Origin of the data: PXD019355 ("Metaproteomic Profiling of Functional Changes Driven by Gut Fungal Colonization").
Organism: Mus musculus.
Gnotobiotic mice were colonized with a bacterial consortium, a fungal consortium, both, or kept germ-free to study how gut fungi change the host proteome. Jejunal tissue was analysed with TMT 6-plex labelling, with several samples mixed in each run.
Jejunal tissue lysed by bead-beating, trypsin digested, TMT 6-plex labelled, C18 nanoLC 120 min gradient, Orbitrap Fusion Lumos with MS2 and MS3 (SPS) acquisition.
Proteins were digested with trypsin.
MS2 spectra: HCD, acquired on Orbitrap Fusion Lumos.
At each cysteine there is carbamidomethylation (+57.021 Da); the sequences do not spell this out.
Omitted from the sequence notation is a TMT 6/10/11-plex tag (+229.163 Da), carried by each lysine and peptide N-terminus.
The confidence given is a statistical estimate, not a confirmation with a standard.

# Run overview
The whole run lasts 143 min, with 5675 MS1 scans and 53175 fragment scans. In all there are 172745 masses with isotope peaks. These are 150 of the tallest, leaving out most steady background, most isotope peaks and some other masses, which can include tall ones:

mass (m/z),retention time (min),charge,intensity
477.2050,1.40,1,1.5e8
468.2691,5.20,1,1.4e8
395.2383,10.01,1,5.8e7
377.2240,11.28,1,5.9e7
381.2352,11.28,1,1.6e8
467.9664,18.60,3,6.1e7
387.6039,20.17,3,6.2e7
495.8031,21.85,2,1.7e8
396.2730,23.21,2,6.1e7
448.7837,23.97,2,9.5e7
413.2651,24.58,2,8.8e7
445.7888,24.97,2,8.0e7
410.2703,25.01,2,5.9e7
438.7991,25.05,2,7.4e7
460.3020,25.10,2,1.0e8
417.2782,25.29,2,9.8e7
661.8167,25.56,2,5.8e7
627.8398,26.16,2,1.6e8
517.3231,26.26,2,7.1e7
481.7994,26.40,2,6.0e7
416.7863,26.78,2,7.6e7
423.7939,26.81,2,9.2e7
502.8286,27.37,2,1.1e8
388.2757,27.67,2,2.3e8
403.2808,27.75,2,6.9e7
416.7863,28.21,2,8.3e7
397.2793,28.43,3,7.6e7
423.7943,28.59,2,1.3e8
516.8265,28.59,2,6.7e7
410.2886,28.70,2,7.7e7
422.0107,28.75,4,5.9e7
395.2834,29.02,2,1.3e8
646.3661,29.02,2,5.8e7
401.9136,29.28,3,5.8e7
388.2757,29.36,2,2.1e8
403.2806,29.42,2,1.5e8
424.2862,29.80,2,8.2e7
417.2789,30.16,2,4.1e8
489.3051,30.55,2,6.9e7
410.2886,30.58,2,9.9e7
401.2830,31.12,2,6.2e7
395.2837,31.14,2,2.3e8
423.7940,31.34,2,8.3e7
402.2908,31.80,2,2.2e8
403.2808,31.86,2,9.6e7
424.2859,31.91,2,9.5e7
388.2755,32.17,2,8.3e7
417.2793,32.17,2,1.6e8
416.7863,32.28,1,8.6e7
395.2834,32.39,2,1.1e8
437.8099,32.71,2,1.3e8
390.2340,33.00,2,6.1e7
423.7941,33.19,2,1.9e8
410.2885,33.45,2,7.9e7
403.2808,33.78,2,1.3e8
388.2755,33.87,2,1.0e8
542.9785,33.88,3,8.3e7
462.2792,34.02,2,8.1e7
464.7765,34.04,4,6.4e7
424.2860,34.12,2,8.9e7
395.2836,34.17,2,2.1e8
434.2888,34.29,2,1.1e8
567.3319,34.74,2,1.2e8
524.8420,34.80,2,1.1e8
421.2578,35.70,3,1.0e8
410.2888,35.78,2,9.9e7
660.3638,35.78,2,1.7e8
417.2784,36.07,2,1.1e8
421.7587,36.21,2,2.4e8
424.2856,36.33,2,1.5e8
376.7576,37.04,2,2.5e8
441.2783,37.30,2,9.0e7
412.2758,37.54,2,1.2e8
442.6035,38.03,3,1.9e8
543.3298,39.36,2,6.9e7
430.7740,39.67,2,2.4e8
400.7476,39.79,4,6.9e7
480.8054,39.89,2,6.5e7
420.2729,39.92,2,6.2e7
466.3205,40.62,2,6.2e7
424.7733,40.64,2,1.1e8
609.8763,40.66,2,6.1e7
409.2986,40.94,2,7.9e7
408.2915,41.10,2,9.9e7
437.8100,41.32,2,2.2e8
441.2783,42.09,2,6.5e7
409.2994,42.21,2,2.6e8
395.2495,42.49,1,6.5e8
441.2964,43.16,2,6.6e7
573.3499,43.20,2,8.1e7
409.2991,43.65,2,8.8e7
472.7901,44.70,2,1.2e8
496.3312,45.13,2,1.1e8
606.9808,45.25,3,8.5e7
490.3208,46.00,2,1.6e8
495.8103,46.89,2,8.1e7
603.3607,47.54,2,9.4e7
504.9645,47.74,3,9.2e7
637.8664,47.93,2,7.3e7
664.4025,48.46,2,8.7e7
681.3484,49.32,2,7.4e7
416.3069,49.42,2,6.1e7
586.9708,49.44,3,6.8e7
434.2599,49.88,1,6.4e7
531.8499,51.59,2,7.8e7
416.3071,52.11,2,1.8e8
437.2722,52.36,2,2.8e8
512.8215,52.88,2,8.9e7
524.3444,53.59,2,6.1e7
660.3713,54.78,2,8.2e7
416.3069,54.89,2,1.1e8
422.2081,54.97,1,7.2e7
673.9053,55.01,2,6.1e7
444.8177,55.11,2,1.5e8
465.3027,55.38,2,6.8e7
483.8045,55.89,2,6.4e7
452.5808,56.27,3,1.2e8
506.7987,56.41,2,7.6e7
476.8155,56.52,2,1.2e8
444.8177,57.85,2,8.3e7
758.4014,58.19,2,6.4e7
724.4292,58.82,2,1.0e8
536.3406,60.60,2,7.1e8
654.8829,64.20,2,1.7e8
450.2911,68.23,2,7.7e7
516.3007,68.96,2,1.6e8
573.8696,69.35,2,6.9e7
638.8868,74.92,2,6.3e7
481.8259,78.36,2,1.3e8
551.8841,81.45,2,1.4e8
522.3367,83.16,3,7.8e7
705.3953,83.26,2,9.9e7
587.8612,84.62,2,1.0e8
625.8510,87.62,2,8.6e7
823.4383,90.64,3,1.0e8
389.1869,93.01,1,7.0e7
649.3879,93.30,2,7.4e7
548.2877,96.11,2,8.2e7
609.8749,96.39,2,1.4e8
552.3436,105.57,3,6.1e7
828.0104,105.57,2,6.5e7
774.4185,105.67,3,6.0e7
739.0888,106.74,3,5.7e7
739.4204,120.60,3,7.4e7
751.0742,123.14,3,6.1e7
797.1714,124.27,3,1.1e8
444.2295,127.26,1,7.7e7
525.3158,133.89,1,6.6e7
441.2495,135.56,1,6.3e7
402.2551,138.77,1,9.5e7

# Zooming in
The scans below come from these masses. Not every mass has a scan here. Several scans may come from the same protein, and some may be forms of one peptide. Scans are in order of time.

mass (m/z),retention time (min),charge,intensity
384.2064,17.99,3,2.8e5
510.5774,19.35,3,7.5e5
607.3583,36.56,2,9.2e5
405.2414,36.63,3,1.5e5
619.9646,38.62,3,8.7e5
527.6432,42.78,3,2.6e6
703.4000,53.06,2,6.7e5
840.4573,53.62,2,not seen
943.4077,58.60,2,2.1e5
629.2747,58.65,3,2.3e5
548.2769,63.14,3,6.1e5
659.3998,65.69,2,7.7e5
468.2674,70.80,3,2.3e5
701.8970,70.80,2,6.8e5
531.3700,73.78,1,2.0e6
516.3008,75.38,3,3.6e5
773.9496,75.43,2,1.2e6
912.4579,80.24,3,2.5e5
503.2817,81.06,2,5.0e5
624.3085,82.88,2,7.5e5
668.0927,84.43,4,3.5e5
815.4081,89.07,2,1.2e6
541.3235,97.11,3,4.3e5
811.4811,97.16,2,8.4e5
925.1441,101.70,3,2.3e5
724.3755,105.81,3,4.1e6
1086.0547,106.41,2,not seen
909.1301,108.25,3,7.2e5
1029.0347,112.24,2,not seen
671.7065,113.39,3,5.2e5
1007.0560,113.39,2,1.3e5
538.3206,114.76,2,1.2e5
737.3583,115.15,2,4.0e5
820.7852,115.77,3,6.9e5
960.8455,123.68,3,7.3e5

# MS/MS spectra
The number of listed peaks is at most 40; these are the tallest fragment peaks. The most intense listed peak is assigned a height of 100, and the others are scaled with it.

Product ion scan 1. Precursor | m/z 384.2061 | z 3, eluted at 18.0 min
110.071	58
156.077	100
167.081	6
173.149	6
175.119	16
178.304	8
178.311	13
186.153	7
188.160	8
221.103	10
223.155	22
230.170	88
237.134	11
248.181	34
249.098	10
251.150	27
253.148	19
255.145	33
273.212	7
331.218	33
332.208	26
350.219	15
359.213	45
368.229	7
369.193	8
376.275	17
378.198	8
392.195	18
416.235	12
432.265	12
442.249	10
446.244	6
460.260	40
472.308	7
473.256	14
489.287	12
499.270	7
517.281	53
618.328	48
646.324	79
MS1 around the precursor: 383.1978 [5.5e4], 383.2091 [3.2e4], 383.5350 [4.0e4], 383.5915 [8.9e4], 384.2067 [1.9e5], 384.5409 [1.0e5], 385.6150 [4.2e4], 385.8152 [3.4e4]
Best match: ETGEHLVH [near certain]
Labelled peaks:
y(1)+ +H 156.077
y(2)+ +V 255.145
y(3)+ +L 368.229
y(4)++ +H 253.148
b(1)+ +E 359.213
b(2)+ +T 460.260
b(3)+ +G 517.281
b(4)+ +E 646.324
b(5)++ +H 392.195
y(2)-H2O+ 237.134
y(3)-H2O+ 350.219
b(2)-H2O+ 442.249
b(3)-H2O+ 499.270
a(1)+ 331.218
a(2)+ 432.265
a(3)+ 489.287
a(4)+ 618.328
int. HL-CO 223.155
int. HL 251.150
H immonium 110.071
intact tag 230.170

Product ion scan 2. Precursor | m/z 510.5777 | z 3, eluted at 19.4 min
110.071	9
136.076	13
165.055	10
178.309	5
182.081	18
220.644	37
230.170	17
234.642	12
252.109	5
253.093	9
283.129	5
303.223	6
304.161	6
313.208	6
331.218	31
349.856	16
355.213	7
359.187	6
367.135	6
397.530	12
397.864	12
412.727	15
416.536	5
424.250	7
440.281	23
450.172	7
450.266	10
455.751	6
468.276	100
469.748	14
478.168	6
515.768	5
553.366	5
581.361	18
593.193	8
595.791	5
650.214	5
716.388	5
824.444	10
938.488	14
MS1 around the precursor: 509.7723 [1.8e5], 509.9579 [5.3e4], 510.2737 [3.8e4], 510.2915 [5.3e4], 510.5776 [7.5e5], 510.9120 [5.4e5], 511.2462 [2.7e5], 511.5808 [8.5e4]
Best match: THIQDNHDGTY [near certain]
Labelled peaks:
y(1)+ +Y 182.081
y(2)+ +T 283.129
b(1)+ +T 331.218
b(2)+ +H 468.276
b(2)++ 234.642
b(3)+ +I 581.361
b(4)++ +Q 355.213
b(5)+ +D 824.444
b(5)++ 412.727
b(6)+ +N 938.488
b(6)++ 469.748
b(8)++ +HD 595.791
b(2)-H2O+ 450.266
a(1)+ 303.223
a(2)+ 440.281
a(3)+ 553.366
int. NH 252.109
int. HD 253.093
int. DNH 367.135
H immonium 110.071
Y immonium 136.076
intact tag 230.170

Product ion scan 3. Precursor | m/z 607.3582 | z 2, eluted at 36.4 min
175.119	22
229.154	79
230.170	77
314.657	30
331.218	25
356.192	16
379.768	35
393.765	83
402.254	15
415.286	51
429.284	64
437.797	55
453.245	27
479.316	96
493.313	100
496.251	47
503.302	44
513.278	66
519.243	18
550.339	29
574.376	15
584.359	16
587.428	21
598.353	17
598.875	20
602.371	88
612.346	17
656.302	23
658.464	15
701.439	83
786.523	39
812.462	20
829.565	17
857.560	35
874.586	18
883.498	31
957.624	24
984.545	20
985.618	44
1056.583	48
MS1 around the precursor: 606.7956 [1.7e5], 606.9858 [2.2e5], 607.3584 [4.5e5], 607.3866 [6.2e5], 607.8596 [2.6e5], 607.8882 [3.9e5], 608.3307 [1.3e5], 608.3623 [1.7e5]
Best match: TATVVPPSGR [near certain]
Labelled peaks:
y(1)+ +R 175.119
y(5)+ 513.278
y(6)+ +V 612.346
y(8)+ +TV 812.462
y(9)+ +A 883.498
b(1)+ +T 331.218
b(2)+ +A 402.254
b(3)+ +T 503.302
b(4)+ +V 602.371
b(5)+ +V 701.439
y(5)-NH3+ 496.251
b(4)-H2O+ 584.359
a(4)+ 574.376
p-H2O++ 598.353
intact tag 230.170

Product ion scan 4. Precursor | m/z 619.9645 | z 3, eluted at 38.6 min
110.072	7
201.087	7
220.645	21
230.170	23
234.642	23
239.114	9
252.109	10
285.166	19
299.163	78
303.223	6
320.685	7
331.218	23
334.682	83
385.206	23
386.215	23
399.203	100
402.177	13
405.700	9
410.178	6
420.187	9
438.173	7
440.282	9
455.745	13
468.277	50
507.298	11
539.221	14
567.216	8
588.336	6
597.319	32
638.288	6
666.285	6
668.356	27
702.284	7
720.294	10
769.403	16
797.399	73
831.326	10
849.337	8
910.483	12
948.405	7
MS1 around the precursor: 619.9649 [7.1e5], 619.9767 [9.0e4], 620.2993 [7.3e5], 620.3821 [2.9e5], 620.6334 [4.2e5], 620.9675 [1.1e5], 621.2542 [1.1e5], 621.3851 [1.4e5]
Best match: THEAEIVEGENHTY [near certain]
Labelled peaks:
y(3)+ +HTY 420.187
y(6)+ +GEN 720.294
y(7)+ +E 849.337
y(8)+ +V 948.405
b(1)+ +T 331.218
b(2)+ +H 468.277
b(2)++ 234.642
b(3)+ +E 597.319
b(3)++ 299.163
b(4)+ +A 668.356
b(4)++ 334.682
b(5)+ +E 797.399
b(5)++ 399.203
b(6)+ +I 910.483
b(6)++ 455.745
y(3)-H2O+ 402.177
y(6)-H2O+ 702.284
y(7)-H2O+ 831.326
a(1)+ 303.223
a(2)+ 440.282
a(5)+ 769.403
int. EA 201.087
int. HT 239.114
int. NH 252.109
int. GENH 438.173
H immonium 110.072
intact tag 230.170

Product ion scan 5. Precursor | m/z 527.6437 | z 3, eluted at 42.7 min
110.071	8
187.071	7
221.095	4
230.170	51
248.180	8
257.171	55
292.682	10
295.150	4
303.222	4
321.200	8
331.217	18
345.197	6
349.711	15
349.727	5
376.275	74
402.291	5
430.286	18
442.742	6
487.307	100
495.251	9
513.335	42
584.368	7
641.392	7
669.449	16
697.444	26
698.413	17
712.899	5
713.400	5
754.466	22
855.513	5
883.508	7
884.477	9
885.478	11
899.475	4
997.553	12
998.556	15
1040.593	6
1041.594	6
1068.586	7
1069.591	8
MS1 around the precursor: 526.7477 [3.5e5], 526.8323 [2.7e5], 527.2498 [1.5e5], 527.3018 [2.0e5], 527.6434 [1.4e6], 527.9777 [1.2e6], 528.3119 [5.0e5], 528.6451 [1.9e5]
Best match: TVGPLGEGGAHK [near certain]
Labelled peaks:
y(1)+ +K 376.275
y(2)+ +H 513.335
y(2)++ 257.171
y(4)+ +GA 641.392
y(4)++ 321.200
y(5)+ +G 698.413
y(5)++ 349.711
y(7)+ +GE 884.477
y(7)++ 442.742
b(1)+ +T 331.217
b(2)+ +V 430.286
b(3)+ +G 487.307
b(5)+ +PL 697.444
b(6)+ +G 754.466
b(7)+ +E 883.508
b(9)+ +GG 997.553
b(10)+ +A 1068.586
a(1)+ 303.222
a(2)+ 402.291
a(5)+ 669.449
a(7)+ 855.513
a(10)+ 1040.593
int. GE 187.071
H immonium 110.071
intact tag 230.170
a(10)+ isotope 1041.594
b(10)+ isotope 1069.591

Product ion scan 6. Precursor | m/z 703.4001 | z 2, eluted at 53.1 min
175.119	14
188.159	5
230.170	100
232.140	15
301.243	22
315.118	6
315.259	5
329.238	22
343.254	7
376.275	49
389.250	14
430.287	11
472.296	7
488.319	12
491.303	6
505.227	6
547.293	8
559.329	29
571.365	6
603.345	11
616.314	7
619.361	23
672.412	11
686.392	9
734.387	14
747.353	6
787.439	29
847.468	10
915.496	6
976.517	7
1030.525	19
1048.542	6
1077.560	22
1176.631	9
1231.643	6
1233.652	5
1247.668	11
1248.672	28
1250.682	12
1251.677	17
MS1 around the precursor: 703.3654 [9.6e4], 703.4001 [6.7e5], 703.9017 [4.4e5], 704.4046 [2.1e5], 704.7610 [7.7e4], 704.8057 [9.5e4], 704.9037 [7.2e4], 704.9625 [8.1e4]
Best match: VTEIDQDK [near certain]
Labelled peaks:
y(1)+ +K 376.275
y(2)+ +D 491.303
y(3)+ +Q 619.361
y(4)+ +D 734.387
y(5)+ +I 847.468
y(6)+ +E 976.517
y(7)+ +T 1077.560
b(1)+ +V 329.238
b(2)+ +T 430.287
b(3)+ +E 559.329
b(4)+ +I 672.412
b(5)+ +D 787.439
b(6)+ +Q 915.496
b(7)+ +D 1030.525
a(1)+ 301.243
intact tag 230.170

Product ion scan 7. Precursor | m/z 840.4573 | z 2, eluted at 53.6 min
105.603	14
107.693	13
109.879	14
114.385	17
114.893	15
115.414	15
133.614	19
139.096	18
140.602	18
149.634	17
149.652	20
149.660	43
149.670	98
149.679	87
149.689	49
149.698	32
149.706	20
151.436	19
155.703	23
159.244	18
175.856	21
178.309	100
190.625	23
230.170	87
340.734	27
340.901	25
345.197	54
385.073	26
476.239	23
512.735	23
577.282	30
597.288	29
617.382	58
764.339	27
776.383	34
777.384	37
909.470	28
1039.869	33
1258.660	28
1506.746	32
Best match: DMTAQVTSPSGK [toss-up]
Labelled peaks:
y(4)+ 617.382
b(1)+ +D 345.197
b(2)+ +M 476.239
b(3)+ +T 577.282
b(5)+ +AQ 776.383
intact tag 230.170

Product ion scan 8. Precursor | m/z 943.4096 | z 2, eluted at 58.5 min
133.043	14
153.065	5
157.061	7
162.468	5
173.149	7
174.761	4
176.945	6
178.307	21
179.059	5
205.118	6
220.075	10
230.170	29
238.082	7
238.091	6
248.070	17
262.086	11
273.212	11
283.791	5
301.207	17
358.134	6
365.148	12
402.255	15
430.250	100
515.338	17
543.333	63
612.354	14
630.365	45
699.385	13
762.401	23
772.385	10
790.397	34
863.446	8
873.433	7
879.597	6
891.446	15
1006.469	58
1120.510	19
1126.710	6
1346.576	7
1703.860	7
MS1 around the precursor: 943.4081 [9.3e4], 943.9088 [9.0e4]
Best match: AEISCTDNQDGTCSV [near certain]
Labelled peaks:
y(2)+ +SV 205.118
y(3)+ +C 365.148
b(1)+ +A 301.207
b(2)+ +E 430.250
b(3)+ +I 543.333
b(4)+ +S 630.365
b(5)+ +C 790.397
b(6)+ +T 891.446
b(7)+ +D 1006.469
b(8)+ +N 1120.510
b(4)-H2O+ 612.354
b(5)-H2O+ 772.385
b(6)-H2O+ 873.433
b(10)-NH3+ 1346.576
a(1)+ 273.212
a(2)+ 402.255
a(3)+ 515.338
a(5)+ 762.401
a(6)+ 863.446
int. SC-CO 220.075
int. SC 248.070
int. CT 262.086
int. DNQ 358.134
C(cam) immonium 133.043
intact tag 230.170

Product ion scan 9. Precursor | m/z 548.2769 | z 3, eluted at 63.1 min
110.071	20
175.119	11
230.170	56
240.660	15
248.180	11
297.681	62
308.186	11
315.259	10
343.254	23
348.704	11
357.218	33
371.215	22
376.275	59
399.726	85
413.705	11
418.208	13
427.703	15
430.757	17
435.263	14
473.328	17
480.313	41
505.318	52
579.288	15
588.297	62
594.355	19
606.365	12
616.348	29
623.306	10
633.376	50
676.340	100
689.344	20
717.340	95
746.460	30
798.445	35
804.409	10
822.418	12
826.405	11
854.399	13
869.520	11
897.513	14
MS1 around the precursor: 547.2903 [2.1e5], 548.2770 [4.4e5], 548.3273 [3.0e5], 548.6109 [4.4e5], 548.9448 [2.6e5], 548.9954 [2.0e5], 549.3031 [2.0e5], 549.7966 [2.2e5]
Best match: WGDEHIPGSPYR [near certain]
Labelled peaks:
y(1)+ +R 175.119
y(5)+ 579.288
y(6)+ +P 676.340
b(3)+ +WGD 588.297
b(4)+ +E 717.340
b(5)+ +H 854.399
b(5)++ 427.703
y(3)-NH3+ 418.208
a(4)+ 689.344
a(5)+ 826.405
H immonium 110.071
intact tag 230.170
Likely interfering peptide: IHNFGVIQEK (3+, m/z 548.33): y(1)+ 376.275, b(2)+ 480.313, y(2)+ 505.318, b(3)+ 594.355, y(3)+ 633.376, y(4)+ 746.460, b(5)+ 798.445, b(6)+ 897.513

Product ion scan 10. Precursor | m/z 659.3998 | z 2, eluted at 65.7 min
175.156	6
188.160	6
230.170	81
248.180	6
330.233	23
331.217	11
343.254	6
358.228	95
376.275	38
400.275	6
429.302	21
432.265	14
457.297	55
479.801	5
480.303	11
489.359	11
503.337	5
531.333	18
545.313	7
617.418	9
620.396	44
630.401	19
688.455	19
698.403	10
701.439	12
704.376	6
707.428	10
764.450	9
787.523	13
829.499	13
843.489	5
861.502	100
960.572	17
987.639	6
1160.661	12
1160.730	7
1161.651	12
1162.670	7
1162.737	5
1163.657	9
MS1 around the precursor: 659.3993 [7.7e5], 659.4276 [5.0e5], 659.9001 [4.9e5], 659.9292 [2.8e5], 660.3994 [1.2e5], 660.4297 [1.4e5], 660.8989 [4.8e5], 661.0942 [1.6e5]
Best match: QVPGSPFK [near certain]
Labelled peaks:
y(1)+ +K 376.275
y(3)+ +PF 620.396
y(4)+ +S 707.428
y(5)+ +G 764.450
y(6)+ +P 861.502
y(7)+ +V 960.572
b(1)+ +Q 358.228
b(2)+ +V 457.297
b(5)+ +PGS 698.403
y(6)-H2O+ 843.489
a(1)+ 330.233
a(2)+ 429.302
intact tag 230.170

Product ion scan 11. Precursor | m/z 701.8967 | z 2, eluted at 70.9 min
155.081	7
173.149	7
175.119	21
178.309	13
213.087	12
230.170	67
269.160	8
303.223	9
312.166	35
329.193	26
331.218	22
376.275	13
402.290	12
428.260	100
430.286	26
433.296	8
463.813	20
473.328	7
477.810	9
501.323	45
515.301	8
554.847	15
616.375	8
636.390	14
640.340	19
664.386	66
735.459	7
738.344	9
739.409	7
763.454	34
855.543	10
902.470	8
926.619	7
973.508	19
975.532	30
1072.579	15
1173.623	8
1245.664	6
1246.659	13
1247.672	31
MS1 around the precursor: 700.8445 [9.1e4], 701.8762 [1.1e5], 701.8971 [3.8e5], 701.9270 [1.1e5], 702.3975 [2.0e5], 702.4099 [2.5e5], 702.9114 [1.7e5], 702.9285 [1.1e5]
Best match: TVAYVPDVPGR [near certain]
Labelled peaks:
y(1)+ +R 175.119
y(3)+ +PG 329.193
y(4)+ +V 428.260
y(6)+ +PD 640.340
y(7)+ +V 739.409
y(8)+ +Y 902.470
y(9)+ +A 973.508
y(10)+ +V 1072.579
b(1)+ +T 331.218
b(2)+ +V 430.286
b(3)+ +A 501.323
b(4)+ +Y 664.386
b(5)+ +V 763.454
b(7)+ +PD 975.532
y(3)-NH3+ 312.166
a(1)+ 303.223
a(2)+ 402.290
a(3)+ 473.328
a(4)+ 636.390
a(5)+ 735.459
int. PG 155.081
int. PD 213.087
intact tag 230.170

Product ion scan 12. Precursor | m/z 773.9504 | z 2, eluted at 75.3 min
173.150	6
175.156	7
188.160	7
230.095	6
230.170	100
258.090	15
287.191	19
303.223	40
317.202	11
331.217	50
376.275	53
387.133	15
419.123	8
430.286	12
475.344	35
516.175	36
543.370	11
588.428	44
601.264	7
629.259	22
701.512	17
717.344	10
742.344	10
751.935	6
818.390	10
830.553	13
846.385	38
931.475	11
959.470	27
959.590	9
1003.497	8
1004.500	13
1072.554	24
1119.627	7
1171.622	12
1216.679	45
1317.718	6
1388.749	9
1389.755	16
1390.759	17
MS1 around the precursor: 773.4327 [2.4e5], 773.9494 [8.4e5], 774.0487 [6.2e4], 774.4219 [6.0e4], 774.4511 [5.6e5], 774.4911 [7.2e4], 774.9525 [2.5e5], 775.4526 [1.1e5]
Best match: TPCEEILVK [near certain]
Labelled peaks:
y(1)+ +K 376.275
y(2)+ +V 475.344
y(3)+ +L 588.428
y(4)+ +I 701.512
y(5)+ +E 830.553
y(6)+ +E 959.590
y(7)+ +C 1119.627
y(8)+ +P 1216.679
b(1)+ +T 331.217
b(4)+ +PCE 717.344
b(5)+ +E 846.385
b(6)+ +I 959.470
b(7)+ +L 1072.554
b(8)+ +V 1171.622
a(1)+ 303.223
a(5)+ 818.390
a(6)+ 931.475
int. PC-CO 230.095
int. PC 258.090
int. PCE 387.133
int. CEE 419.123
int. PCEE 516.175
int. PCEEI 629.259
int. PCEEIL 742.344
intact tag 230.170

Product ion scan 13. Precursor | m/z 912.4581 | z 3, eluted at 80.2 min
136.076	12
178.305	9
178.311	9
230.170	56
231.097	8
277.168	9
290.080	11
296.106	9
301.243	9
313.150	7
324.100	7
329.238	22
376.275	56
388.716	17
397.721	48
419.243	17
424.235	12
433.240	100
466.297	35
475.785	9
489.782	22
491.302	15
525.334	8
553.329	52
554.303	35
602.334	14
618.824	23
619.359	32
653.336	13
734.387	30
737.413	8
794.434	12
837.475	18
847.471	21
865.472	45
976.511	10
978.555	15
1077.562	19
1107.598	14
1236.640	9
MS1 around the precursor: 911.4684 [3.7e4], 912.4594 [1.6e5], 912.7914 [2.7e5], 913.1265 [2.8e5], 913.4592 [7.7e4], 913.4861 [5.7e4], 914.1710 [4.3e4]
Against scan 6, this peptide measures about 1329.57 Da heavier. Recurring here: scan 6's b(1)+, y(1)+, y(2)+, y(3)+, y(4)+, y(5)+, y(6)+ and y(7)+.
Best match: VHSPSGALEECYVTEIDQDK [near certain]
Labelled peaks:
y(1)+ +K 376.275
y(2)+ +D 491.302
y(3)+ +Q 619.359
y(4)+ +D 734.387
y(5)+ +I 847.471
y(5)++ 424.235
y(6)+ +E 976.511
y(7)+ +T 1077.562
b(1)+ +V 329.238
b(2)+ +H 466.297
b(3)+ +S 553.329
b(3)++ 277.168
b(5)+ +PS 737.413
b(6)+ +G 794.434
b(6)++ 397.721
b(7)+ +A 865.472
b(7)++ 433.240
b(8)+ +L 978.555
b(8)++ 489.782
b(9)+ +E 1107.598
b(9)++ 554.303
b(10)+ +E 1236.640
b(10)++ 618.824
y(3)-NH3+ 602.334
b(6)-H2O++ 388.716
a(1)+ 301.243
a(3)+ 525.334
a(7)+ 837.475
int. TE 231.097
int. EC 290.080
int. CY-CO 296.106
int. PSGA 313.150
int. CY 324.100
Y immonium 136.076
intact tag 230.170

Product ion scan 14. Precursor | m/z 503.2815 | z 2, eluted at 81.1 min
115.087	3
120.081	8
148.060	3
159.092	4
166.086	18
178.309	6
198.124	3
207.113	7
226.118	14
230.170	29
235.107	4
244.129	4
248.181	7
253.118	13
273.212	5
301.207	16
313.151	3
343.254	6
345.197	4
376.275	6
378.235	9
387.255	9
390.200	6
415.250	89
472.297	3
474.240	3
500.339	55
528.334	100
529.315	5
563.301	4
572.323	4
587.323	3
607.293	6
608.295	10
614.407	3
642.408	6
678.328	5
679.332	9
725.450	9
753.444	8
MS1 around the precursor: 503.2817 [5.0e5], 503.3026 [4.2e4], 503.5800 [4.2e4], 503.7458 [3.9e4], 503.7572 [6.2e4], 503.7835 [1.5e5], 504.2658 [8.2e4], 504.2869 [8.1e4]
Best match: ANLPQSF [very likely]
Labelled peaks:
y(1)+ +F 166.086
y(2)+ +S 253.118
b(1)+ +A 301.207
b(2)+ +N 415.250
b(3)+ +L 528.334
b(5)+ +PQ 753.444
y(2)-H2O+ 235.107
a(1)+ 273.212
a(2)+ 387.255
a(3)+ 500.339
a(5)+ 725.450
int. PQ-CO 198.124
int. PQ 226.118
int. PQS 313.151
F immonium 120.081
intact tag 230.170

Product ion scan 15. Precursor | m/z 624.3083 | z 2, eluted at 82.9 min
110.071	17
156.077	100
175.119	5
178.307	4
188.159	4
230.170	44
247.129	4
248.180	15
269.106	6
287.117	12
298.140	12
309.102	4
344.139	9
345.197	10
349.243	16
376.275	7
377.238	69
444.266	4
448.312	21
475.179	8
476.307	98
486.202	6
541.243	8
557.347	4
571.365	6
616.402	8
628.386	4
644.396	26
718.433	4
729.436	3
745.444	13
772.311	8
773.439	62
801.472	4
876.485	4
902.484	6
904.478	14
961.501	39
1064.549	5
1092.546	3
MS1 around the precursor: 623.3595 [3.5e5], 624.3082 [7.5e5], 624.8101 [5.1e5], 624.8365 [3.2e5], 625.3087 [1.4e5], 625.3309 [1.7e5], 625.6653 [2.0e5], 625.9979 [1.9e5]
Best match: FVPAEMGMH [near certain]
Labelled peaks:
y(1)+ +H 156.077
y(2)+ +M 287.117
y(3)+ +G 344.139
y(4)+ +M 475.179
y(7)+ +PAE 772.311
b(1)+ +F 377.238
b(2)+ +V 476.307
b(4)+ +PA 644.396
b(5)+ +E 773.439
b(6)+ +M 904.478
b(7)+ +G 961.501
b(8)+ +M 1092.546
y(2)-H2O+ 269.106
a(1)+ 349.243
a(2)+ 448.312
a(4)+ 616.402
a(5)+ 745.444
a(6)+ 876.485
a(8)+ 1064.549
int. PAE 298.140
int. PAEMG 486.202
H immonium 110.071
intact tag 230.170

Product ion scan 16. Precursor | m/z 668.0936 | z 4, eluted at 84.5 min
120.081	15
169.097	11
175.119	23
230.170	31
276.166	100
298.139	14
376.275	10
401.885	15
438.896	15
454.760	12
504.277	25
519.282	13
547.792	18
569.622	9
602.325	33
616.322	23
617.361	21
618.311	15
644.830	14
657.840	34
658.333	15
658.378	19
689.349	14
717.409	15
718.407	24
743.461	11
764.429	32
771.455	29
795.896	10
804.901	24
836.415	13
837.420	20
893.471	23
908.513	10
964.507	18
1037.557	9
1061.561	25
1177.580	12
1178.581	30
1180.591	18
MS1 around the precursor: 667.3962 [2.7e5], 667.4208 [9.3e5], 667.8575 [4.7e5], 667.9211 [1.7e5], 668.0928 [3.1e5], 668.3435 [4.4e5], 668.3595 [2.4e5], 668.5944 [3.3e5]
Best match: VSGQGLHEGHTFEPAEFIIDTR [near certain]
Labelled peaks:
y(1)+ +R 175.119
y(2)+ +T 276.166
y(4)+ +ID 504.277
y(5)+ +I 617.361
y(6)+ +F 764.429
y(7)+ +E 893.471
y(8)+ +A 964.507
y(9)+ +P 1061.561
b(5)+ 658.378
b(6)+ +L 771.455
b(7)+ +H 908.513
b(7)++ 454.760
b(8)+ +E 1037.557
b(8)++ 519.282
b(9)++ +G 547.792
b(10)++ +H 616.322
b(13)++ +TFE 804.901
b(11)-H2O++ 657.840
b(11)-NH3++ 658.333
b(13)-H2O++ 795.896
a(6)+ 743.461
int. PA 169.097
int. EPA 298.139
F immonium 120.081
intact tag 230.170

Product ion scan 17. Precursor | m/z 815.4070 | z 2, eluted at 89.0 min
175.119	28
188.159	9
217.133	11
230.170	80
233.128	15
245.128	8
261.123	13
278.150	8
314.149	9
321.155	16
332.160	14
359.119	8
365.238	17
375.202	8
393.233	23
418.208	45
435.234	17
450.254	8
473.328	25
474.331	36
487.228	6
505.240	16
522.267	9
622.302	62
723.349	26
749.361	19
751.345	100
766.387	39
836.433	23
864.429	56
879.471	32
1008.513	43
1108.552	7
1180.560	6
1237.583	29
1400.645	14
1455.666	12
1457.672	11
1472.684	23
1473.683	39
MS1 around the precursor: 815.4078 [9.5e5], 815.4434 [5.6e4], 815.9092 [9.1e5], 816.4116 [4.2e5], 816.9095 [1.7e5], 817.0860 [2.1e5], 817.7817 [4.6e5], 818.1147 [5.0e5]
Best match: YGGDEIPFSPYR [near certain]
Labelled peaks:
y(1)+ +R 175.119
y(3)+ +PY 435.234
y(4)+ +S 522.267
y(6)+ +PF 766.387
y(7)+ +I 879.471
y(8)+ +E 1008.513
y(10)+ +GD 1180.560
y(11)+ +G 1237.583
b(1)+ +Y 393.233
b(2)+ +G 450.254
b(4)+ +GD 622.302
b(5)+ +E 751.345
b(6)+ +I 864.429
b(8)+ +PF 1108.552
y(2)-NH3+ 321.155
y(3)-NH3+ 418.208
y(4)-NH3+ 505.240
y(6)-NH3+ 749.361
a(1)+ 365.238
a(5)+ 723.349
a(6)+ 836.433
int. PF-CO 217.133
int. PY-CO 233.128
int. PF 245.128
int. PY 261.123
int. PFS-H2O 314.149
int. PFS 332.160
int. GGDE 359.119
intact tag 230.170

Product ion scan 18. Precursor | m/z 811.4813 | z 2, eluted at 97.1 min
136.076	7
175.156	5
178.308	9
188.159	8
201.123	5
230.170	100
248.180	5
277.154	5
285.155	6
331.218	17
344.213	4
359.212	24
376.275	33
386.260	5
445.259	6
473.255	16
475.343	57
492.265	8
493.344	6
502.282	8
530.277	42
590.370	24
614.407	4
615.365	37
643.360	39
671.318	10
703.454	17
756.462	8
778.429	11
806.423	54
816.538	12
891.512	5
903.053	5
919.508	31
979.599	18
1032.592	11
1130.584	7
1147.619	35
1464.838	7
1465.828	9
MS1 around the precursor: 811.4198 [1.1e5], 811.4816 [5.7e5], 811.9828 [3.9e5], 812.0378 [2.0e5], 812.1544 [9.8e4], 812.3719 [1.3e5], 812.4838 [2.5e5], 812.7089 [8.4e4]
Best match: ENGIYLIDVK [near certain]
Labelled peaks:
y(1)+ +K 376.275
y(2)+ +V 475.343
y(3)+ +D 590.370
y(4)+ +I 703.454
y(5)+ +L 816.538
y(6)+ +Y 979.599
b(1)+ +E 359.212
b(2)+ +N 473.255
b(3)+ +G 530.277
b(4)+ +I 643.360
b(5)+ +Y 806.423
b(6)+ +L 919.508
b(7)+ +I 1032.592
b(8)+ +D 1147.619
b(8)-NH3+ 1130.584
a(1)+ 331.218
a(2)+ 445.259
a(3)+ 502.282
a(4)+ 615.365
a(5)+ 778.429
a(6)+ 891.512
int. IY 277.154
int. NGI 285.155
Y immonium 136.076
intact tag 230.170

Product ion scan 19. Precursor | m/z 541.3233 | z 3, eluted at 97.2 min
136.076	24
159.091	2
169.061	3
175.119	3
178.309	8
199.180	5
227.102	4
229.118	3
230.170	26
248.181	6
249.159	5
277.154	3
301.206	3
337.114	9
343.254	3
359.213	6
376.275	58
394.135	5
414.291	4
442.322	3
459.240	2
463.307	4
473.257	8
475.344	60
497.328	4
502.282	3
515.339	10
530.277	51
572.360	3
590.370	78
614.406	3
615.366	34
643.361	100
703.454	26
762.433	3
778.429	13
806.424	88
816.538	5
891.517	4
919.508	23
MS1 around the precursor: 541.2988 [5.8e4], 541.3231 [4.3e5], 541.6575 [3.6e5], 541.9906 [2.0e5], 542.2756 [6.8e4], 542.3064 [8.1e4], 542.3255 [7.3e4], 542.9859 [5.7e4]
Same neutral mass as scan 18, at another charge and at about the same time. Recurring here: scan 18's b(4)+, b(5)+, b(6)+, y(1)+, y(2)+, y(3)+, y(4)+ and y(5)+.
Best match: ENGIYLIDVK [near certain]
Labelled peaks:
y(1)+ +K 376.275
y(2)+ +V 475.344
y(3)+ +D 590.370
y(4)+ +I 703.454
y(5)+ +L 816.538
b(1)+ +E 359.213
b(2)+ +N 473.257
b(3)+ +G 530.277
b(4)+ +I 643.361
b(5)+ +Y 806.424
b(6)+ +L 919.508
y(3)-H2O+ 572.360
a(3)+ 502.282
a(4)+ 615.366
a(5)+ 778.429
a(6)+ 891.517
int. ID 229.118
int. IY-CO 249.159
int. IY 277.154
Y immonium 136.076
intact tag 230.170

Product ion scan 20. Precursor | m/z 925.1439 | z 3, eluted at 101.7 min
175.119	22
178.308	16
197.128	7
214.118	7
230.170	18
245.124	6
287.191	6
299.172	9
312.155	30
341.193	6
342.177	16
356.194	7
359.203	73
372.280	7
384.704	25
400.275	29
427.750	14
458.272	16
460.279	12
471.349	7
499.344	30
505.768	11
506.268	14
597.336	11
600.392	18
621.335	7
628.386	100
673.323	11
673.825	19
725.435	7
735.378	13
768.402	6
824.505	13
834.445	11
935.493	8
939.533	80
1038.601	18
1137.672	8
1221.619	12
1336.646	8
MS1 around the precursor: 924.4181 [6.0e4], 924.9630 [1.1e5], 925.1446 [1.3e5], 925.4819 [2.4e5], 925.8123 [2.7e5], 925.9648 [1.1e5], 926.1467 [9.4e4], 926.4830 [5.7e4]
Best match: GLVEPVDVVDNADGTQTVNYVPSR [near certain]
Labelled peaks:
y(1)+ +R 175.119
y(3)+ +PS 359.203
y(4)+ +V 458.272
y(5)+ +Y 621.335
y(6)+ +N 735.378
y(7)+ +V 834.445
y(8)+ +T 935.493
y(11)+ +GTQ 1221.619
y(12)+ +D 1336.646
b(1)+ +G 287.191
b(2)+ +L 400.275
b(3)+ +V 499.344
b(4)+ +E 628.386
b(5)+ +P 725.435
b(6)+ +V 824.505
b(7)+ +D 939.533
b(8)+ +V 1038.601
b(9)+ +V 1137.672
y(2)-NH3+ 245.124
y(3)-H2O+ 341.193
y(3)-NH3+ 342.177
a(2)+ 372.280
a(3)+ 471.349
a(4)+ 600.392
int. PV 197.128
int. VN 214.118
int. PVD 312.155
intact tag 230.170

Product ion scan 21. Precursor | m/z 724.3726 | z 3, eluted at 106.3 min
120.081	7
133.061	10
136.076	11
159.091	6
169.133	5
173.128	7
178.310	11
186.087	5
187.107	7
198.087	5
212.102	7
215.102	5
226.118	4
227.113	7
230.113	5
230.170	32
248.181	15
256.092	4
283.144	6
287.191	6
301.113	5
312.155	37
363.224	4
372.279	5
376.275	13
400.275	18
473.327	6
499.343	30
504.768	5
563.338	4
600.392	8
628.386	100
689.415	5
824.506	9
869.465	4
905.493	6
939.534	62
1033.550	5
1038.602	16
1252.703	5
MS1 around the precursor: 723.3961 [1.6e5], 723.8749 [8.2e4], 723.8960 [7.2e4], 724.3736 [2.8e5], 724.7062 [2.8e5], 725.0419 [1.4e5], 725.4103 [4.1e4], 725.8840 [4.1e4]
Against scan 20, this peptide measures about 602.31 Da lighter. The peaks in common include scan 20's b(1)+, b(2)+, b(3)+, b(4)+, b(6)+, b(7)+ and b(8)+. Shifted by that mass: scan 20's y(6)+ to 133.061 (y(1)+ here).
Best match: GLVEPVDVVDNADGTQTVN [near certain]
Labelled peaks:
y(1)+ +N 133.061
b(1)+ +G 287.191
b(2)+ +L 400.275
b(3)+ +V 499.343
b(4)+ +E 628.386
b(6)+ +PV 824.506
b(7)+ +D 939.534
b(8)+ +V 1038.602
b(10)+ +VD 1252.703
y(2)-NH3+ 215.102
a(2)+ 372.279
a(4)+ 600.392
int. NA 186.087
int. TQ-H2O 212.102
int. TQ 230.113
int. DNA 301.113
int. PVD 312.155
intact tag 230.170

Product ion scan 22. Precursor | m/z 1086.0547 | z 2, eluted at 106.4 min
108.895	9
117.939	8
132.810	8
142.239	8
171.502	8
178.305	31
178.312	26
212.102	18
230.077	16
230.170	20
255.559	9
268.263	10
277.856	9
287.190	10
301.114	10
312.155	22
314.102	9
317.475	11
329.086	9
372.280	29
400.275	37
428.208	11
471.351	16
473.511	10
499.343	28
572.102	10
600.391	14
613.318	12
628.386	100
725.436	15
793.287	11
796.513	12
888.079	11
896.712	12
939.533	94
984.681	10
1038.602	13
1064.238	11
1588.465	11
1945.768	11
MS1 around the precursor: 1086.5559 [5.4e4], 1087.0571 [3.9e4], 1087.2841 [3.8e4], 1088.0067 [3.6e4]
Same neutral mass as scan 21, at another charge and at about the same time. Shared peaks include scan 21's b(1)+, b(2)+, b(3)+, b(4)+, b(7)+ and b(8)+.
Best match: GLVEPVDVVDNADGTQTVN [very likely]
Labelled peaks:
b(1)+ +G 287.190
b(2)+ +L 400.275
b(3)+ +V 499.343
b(4)+ +E 628.386
b(5)+ +P 725.436
b(7)+ +VD 939.533
b(8)+ +V 1038.602
a(2)+ 372.280
a(3)+ 471.351
a(4)+ 600.391
int. DN 230.077
int. DNA 301.114
int. PVD 312.155
intact tag 230.170

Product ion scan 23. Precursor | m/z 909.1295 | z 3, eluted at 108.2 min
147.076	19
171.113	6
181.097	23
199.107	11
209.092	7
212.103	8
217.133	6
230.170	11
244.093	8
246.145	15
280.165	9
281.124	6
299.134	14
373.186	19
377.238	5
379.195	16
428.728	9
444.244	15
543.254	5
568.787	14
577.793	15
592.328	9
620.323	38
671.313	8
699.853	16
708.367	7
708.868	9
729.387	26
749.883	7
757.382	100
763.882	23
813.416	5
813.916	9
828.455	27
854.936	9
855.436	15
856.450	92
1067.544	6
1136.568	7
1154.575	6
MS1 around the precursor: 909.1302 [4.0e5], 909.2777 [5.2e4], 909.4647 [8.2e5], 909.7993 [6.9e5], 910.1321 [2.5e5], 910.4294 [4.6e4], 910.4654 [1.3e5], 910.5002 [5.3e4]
Best match: FGGEHVPNSPFQVTALAGDQPTVQ [near certain]
Labelled peaks:
y(1)+ +Q 147.076
y(2)+ +V 246.145
y(4)+ +PT 444.244
b(1)+ +F 377.238
b(4)+ +GGE 620.323
b(5)+ +H 757.382
b(5)++ 379.195
b(6)+ +V 856.450
b(6)++ 428.728
b(8)+ +PN 1067.544
b(9)+ +S 1154.575
b(9)++ 577.793
b(11)++ +PF 699.853
b(12)++ +Q 763.882
b(13)++ +V 813.416
b(9)-H2O+ 1136.568
b(9)-H2O++ 568.787
b(14)-H2O++ 854.936
a(4)+ 592.328
a(5)+ 729.387
a(6)+ 828.455
int. PT-CO 171.113
int. PT-H2O 181.097
int. PT 199.107
int. PN 212.103
int. DQ 244.093
int. PNS-H2O 281.124
int. PNS 299.134
int. PFQ 373.186
int. PNSPF 543.254
int. PNSPFQ 671.313
intact tag 230.170
b(13)++ isotope 813.916
b(14)-H2O++ isotope 855.436

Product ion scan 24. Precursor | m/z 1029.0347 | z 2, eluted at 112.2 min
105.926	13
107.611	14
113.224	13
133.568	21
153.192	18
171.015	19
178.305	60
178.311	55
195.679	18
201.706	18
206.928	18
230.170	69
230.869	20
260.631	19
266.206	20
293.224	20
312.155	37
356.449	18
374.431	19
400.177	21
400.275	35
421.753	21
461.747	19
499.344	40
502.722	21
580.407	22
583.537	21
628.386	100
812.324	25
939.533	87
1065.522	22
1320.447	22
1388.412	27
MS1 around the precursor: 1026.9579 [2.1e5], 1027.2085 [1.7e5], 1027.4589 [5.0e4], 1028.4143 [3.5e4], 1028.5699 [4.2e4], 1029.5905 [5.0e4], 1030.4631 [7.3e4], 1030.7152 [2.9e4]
Against scan 22, the neutral mass is about 114.04 Da lighter. Recurring here: scan 22's b(2)+, b(3)+, b(4)+ and b(7)+.
Best match: GLVEPVDVVDNADGTQTV [toss-up]
Labelled peaks:
b(2)+ +GL 400.275
b(3)+ +V 499.344
b(4)+ +E 628.386
b(7)+ +PVD 939.533
int. PVD 312.155
intact tag 230.170

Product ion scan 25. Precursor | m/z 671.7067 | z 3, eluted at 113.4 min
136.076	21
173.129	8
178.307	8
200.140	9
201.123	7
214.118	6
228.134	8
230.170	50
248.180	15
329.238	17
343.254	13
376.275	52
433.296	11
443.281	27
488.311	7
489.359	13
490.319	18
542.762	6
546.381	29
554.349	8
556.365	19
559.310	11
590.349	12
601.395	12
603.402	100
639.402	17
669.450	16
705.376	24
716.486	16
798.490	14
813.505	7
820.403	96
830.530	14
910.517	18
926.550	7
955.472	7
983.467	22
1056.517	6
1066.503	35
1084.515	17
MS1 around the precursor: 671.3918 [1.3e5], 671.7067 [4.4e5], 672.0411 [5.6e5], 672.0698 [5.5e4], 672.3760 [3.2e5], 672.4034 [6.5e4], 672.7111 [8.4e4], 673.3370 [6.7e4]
Best match: VNFDDYTVNLGGLK [near certain]
Labelled peaks:
y(1)+ +K 376.275
y(2)+ +L 489.359
y(3)+ +G 546.381
y(4)+ +G 603.402
y(5)+ +L 716.486
y(6)+ +N 830.530
b(1)+ +V 329.238
b(2)+ +N 443.281
b(3)+ +F 590.349
b(4)+ +D 705.376
b(5)+ +D 820.403
b(6)+ +Y 983.467
b(7)+ +T 1084.515
y(6)-NH3+ 813.505
b(7)-H2O+ 1066.503
a(6)+ 955.472
a(7)+ 1056.517
int. TV-CO 173.129
int. NL-CO 200.140
int. TV 201.123
int. VN 214.118
int. NL 228.134
Y immonium 136.076
intact tag 230.170

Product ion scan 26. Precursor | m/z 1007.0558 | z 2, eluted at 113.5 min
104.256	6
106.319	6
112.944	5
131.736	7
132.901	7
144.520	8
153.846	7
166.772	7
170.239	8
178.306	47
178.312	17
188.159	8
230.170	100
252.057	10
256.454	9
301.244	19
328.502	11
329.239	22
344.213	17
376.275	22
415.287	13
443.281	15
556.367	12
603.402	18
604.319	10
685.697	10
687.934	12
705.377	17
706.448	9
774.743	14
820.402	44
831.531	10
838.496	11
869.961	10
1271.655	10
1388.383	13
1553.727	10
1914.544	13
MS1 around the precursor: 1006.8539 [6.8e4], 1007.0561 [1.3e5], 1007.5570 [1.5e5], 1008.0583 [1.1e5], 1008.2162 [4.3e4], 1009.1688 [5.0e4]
Same neutral mass as scan 25, at another charge and at about the same time. Shared peaks include that scan's b(1)+, b(2)+, b(4)+, b(5)+, y(1)+ and y(4)+.
Best match: VNFDDYTVNLGGLK [very likely]
Labelled peaks:
y(1)+ +K 376.275
y(4)+ +GGL 603.402
b(1)+ +V 329.239
b(2)+ +N 443.281
b(4)+ +FD 705.377
b(5)+ +D 820.402
a(1)+ 301.244
a(2)+ 415.287
intact tag 230.170

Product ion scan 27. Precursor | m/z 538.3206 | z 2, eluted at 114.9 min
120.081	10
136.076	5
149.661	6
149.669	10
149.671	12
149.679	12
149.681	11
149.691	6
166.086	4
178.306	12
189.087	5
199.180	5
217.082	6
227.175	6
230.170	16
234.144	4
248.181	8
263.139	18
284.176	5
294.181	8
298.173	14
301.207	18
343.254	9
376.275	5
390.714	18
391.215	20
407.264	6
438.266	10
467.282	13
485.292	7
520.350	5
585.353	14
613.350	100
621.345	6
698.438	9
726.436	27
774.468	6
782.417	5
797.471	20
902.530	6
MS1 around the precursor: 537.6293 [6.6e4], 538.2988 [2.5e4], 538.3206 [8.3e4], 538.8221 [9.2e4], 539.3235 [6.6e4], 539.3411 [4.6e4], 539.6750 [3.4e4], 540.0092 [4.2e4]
Best match: APSQLALF [near certain]
Labelled peaks:
y(1)+ +F 166.086
b(1)+ +A 301.207
b(3)+ +PS 485.292
b(4)+ +Q 613.350
b(5)+ +L 726.436
b(6)+ +A 797.471
b(3)-H2O+ 467.282
a(4)+ 585.353
a(5)+ 698.438
F immonium 120.081
intact tag 230.170

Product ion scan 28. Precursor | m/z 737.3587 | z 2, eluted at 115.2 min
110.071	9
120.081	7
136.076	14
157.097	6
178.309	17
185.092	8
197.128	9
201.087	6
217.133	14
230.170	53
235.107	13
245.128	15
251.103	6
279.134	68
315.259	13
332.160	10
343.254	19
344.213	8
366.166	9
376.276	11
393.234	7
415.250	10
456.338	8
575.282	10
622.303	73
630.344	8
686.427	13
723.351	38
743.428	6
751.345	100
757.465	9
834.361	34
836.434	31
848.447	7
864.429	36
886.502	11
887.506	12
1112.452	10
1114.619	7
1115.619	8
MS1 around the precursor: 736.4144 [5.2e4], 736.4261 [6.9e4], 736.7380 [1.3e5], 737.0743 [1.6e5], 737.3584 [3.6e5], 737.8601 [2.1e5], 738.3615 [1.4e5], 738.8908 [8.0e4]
Compared with scan 17, this peptide measures about 156.10 Da lighter. The peaks in common include that scan's b(1)+, b(4)+, b(5)+ and b(6)+. Moved by the same mass: scan 17's y(3)+ to 279.134 (y(2)+ here), y(4)+ to 366.166 (y(3)+ here).
Best match: YGGDEIPFSPY [near certain]
Labelled peaks:
y(2)+ +PY 279.134
y(3)+ +S 366.166
b(1)+ +Y 393.234
b(4)+ +GGD 622.303
b(5)+ +E 751.345
b(6)+ +I 864.429
a(5)+ 723.351
a(6)+ 836.434
int. SP-CO 157.097
int. SP 185.092
int. PF-CO 217.133
int. FS 235.107
int. PF 245.128
int. PFS 332.160
F immonium 120.081
Y immonium 136.076
intact tag 230.170

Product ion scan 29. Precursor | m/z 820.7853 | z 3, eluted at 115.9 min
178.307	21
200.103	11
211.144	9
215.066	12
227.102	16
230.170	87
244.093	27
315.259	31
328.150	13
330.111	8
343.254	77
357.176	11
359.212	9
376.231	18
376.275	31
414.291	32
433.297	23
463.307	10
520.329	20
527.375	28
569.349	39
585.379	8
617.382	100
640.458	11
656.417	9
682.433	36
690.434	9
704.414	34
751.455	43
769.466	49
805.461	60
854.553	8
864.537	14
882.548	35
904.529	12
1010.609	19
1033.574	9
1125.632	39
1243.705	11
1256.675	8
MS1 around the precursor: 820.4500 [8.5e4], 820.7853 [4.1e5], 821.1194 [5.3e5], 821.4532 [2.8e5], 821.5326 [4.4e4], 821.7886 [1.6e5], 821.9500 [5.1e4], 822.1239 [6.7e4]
Best match: IPEISIQDMTAQVTSPSGK [near certain]
Labelled peaks:
y(1)+ +K 376.275
y(2)+ +G 433.297
y(3)+ +S 520.329
y(4)+ +P 617.382
y(5)+ +S 704.414
y(6)+ +T 805.461
y(7)+ +V 904.529
b(1)+ +I 343.254
b(3)+ +PE 569.349
b(4)+ +I 682.433
b(5)+ +S 769.466
b(6)+ +I 882.548
b(7)+ +Q 1010.609
b(8)+ +D 1125.632
b(9)+ +M 1256.675
b(5)-H2O+ 751.455
b(6)-H2O+ 864.537
a(1)+ 315.259
a(6)+ 854.553
int. AQ 200.103
int. PE 227.102
int. QD 244.093
int. IQD 357.176
intact tag 230.170

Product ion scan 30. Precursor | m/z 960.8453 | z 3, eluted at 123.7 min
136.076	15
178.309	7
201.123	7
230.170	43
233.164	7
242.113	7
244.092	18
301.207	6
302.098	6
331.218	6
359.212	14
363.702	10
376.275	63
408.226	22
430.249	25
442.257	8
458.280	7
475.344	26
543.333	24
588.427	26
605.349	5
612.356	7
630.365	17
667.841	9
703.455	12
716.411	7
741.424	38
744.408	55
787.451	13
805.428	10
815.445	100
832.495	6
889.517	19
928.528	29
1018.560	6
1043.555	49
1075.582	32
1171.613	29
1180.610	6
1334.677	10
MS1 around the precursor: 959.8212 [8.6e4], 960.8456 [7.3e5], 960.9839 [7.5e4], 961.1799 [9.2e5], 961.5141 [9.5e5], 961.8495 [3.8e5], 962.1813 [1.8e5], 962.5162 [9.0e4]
Best match: AEISNAIDQYVTGTIGEGEDLVK [near certain]
Labelled peaks:
y(1)+ +K 376.275
y(2)+ +V 475.344
y(3)+ +L 588.427
y(4)+ +D 703.455
y(5)+ +E 832.495
y(6)+ +G 889.517
y(7)+ +E 1018.560
y(8)+ +G 1075.582
b(1)+ +A 301.207
b(2)+ +E 430.249
b(3)+ +I 543.333
b(4)+ +S 630.365
b(5)+ +N 744.408
b(6)+ +A 815.445
b(7)+ +I 928.528
b(8)+ +D 1043.555
b(9)+ +Q 1171.613
b(10)+ +Y 1334.677
b(4)-H2O+ 612.356
a(5)+ 716.411
a(6)+ 787.451
int. IS 201.123
int. DQ 244.092
int. GED 302.098
Y immonium 136.076
intact tag 230.170

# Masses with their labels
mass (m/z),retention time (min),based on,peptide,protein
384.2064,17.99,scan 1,ETGEHLVH,Flna
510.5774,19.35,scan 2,THIQDNHDGTY,Flna
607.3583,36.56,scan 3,TATVVPPSGR,Flna
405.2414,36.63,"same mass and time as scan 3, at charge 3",TATVVPPSGR,Flna
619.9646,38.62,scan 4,THEAEIVEGENHTY,Flna
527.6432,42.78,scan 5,TVGPLGEGGAHK,Flna (or a close relative)
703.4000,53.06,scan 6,VTEIDQDK,Flna
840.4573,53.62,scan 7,DMTAQVTSPSGK (uncertain),"Flna (or a close relative), if the peptide is right"
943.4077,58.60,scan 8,AEISCTDNQDGTCSV,Flna
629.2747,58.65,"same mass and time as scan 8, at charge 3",AEISCTDNQDGTCSV,Flna
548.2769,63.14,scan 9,WGDEHIPGSPYR,Flna
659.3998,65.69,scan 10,QVPGSPFK,Flna
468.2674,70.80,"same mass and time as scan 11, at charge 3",TVAYVPDVPGR,Flna
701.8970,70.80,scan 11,TVAYVPDVPGR,Flna
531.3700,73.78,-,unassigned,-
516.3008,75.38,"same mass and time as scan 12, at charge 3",TPCEEILVK,Flna
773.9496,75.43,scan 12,TPCEEILVK,Flna
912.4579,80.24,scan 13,VHSPSGALEECYVTEIDQDK,Flna
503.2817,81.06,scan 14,ANLPQSF,Flna
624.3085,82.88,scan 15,FVPAEMGMH,Flna
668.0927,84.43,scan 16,VSGQGLHEGHTFEPAEFIIDTR,Flna
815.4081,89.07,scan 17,YGGDEIPFSPYR,Flna
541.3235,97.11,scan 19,ENGIYLIDVK,Flna
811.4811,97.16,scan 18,ENGIYLIDVK,Flna
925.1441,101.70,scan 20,GLVEPVDVVDNADGTQTVNYVPSR,Flna
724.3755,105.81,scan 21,GLVEPVDVVDNADGTQTVN,Flna
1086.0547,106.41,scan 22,GLVEPVDVVDNADGTQTVN,Flna
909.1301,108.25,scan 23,FGGEHVPNSPFQVTALAGDQPTVQ,Flna
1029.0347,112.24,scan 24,GLVEPVDVVDNADGTQTV (uncertain),"Flna, if the peptide is right"
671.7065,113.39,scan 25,VNFDDYTVNLGGLK,Gfpt1
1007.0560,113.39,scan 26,VNFDDYTVNLGGLK,Gfpt1
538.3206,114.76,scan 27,APSQLALF,Atic
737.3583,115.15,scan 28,YGGDEIPFSPY,Flna
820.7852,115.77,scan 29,IPEISIQDMTAQVTSPSGK,Flna
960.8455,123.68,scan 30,AEISNAIDQYVTGTIGEGEDLVK,Atic

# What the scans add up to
- Scans 1, 2, 3, 4, 5, 6, 8, 9, 10, 11, 12, 13, 14, 15, 16, 17, 18, 19, 20, 21, 22, 23, 28 and 29: 22 peptides of Filamin-A (Flna, Q8BTM8). These scans cover residues 1432-1439, 1465-1471, 1492-1515, 1594-1615, 1622-1633, 1726-1749, 1908-1922, 1984-1993, 2015-2022, 2052-2073, 2166-2198, 2202-2210, 2229-2240, 2368-2387, 2396-2405, 2599-2607 and 2632-2643 of its 2647 residues. 1 of the peptides could also come from a close relative. Scans 7 and 24 may belong here too.
- Scans 27 and 30: 2 peptides of Bifunctional purine biosynthesis protein ATIC (Atic, Q9CWJ9). These scans cover residues 2-9 and 485-507 of its 592 residues.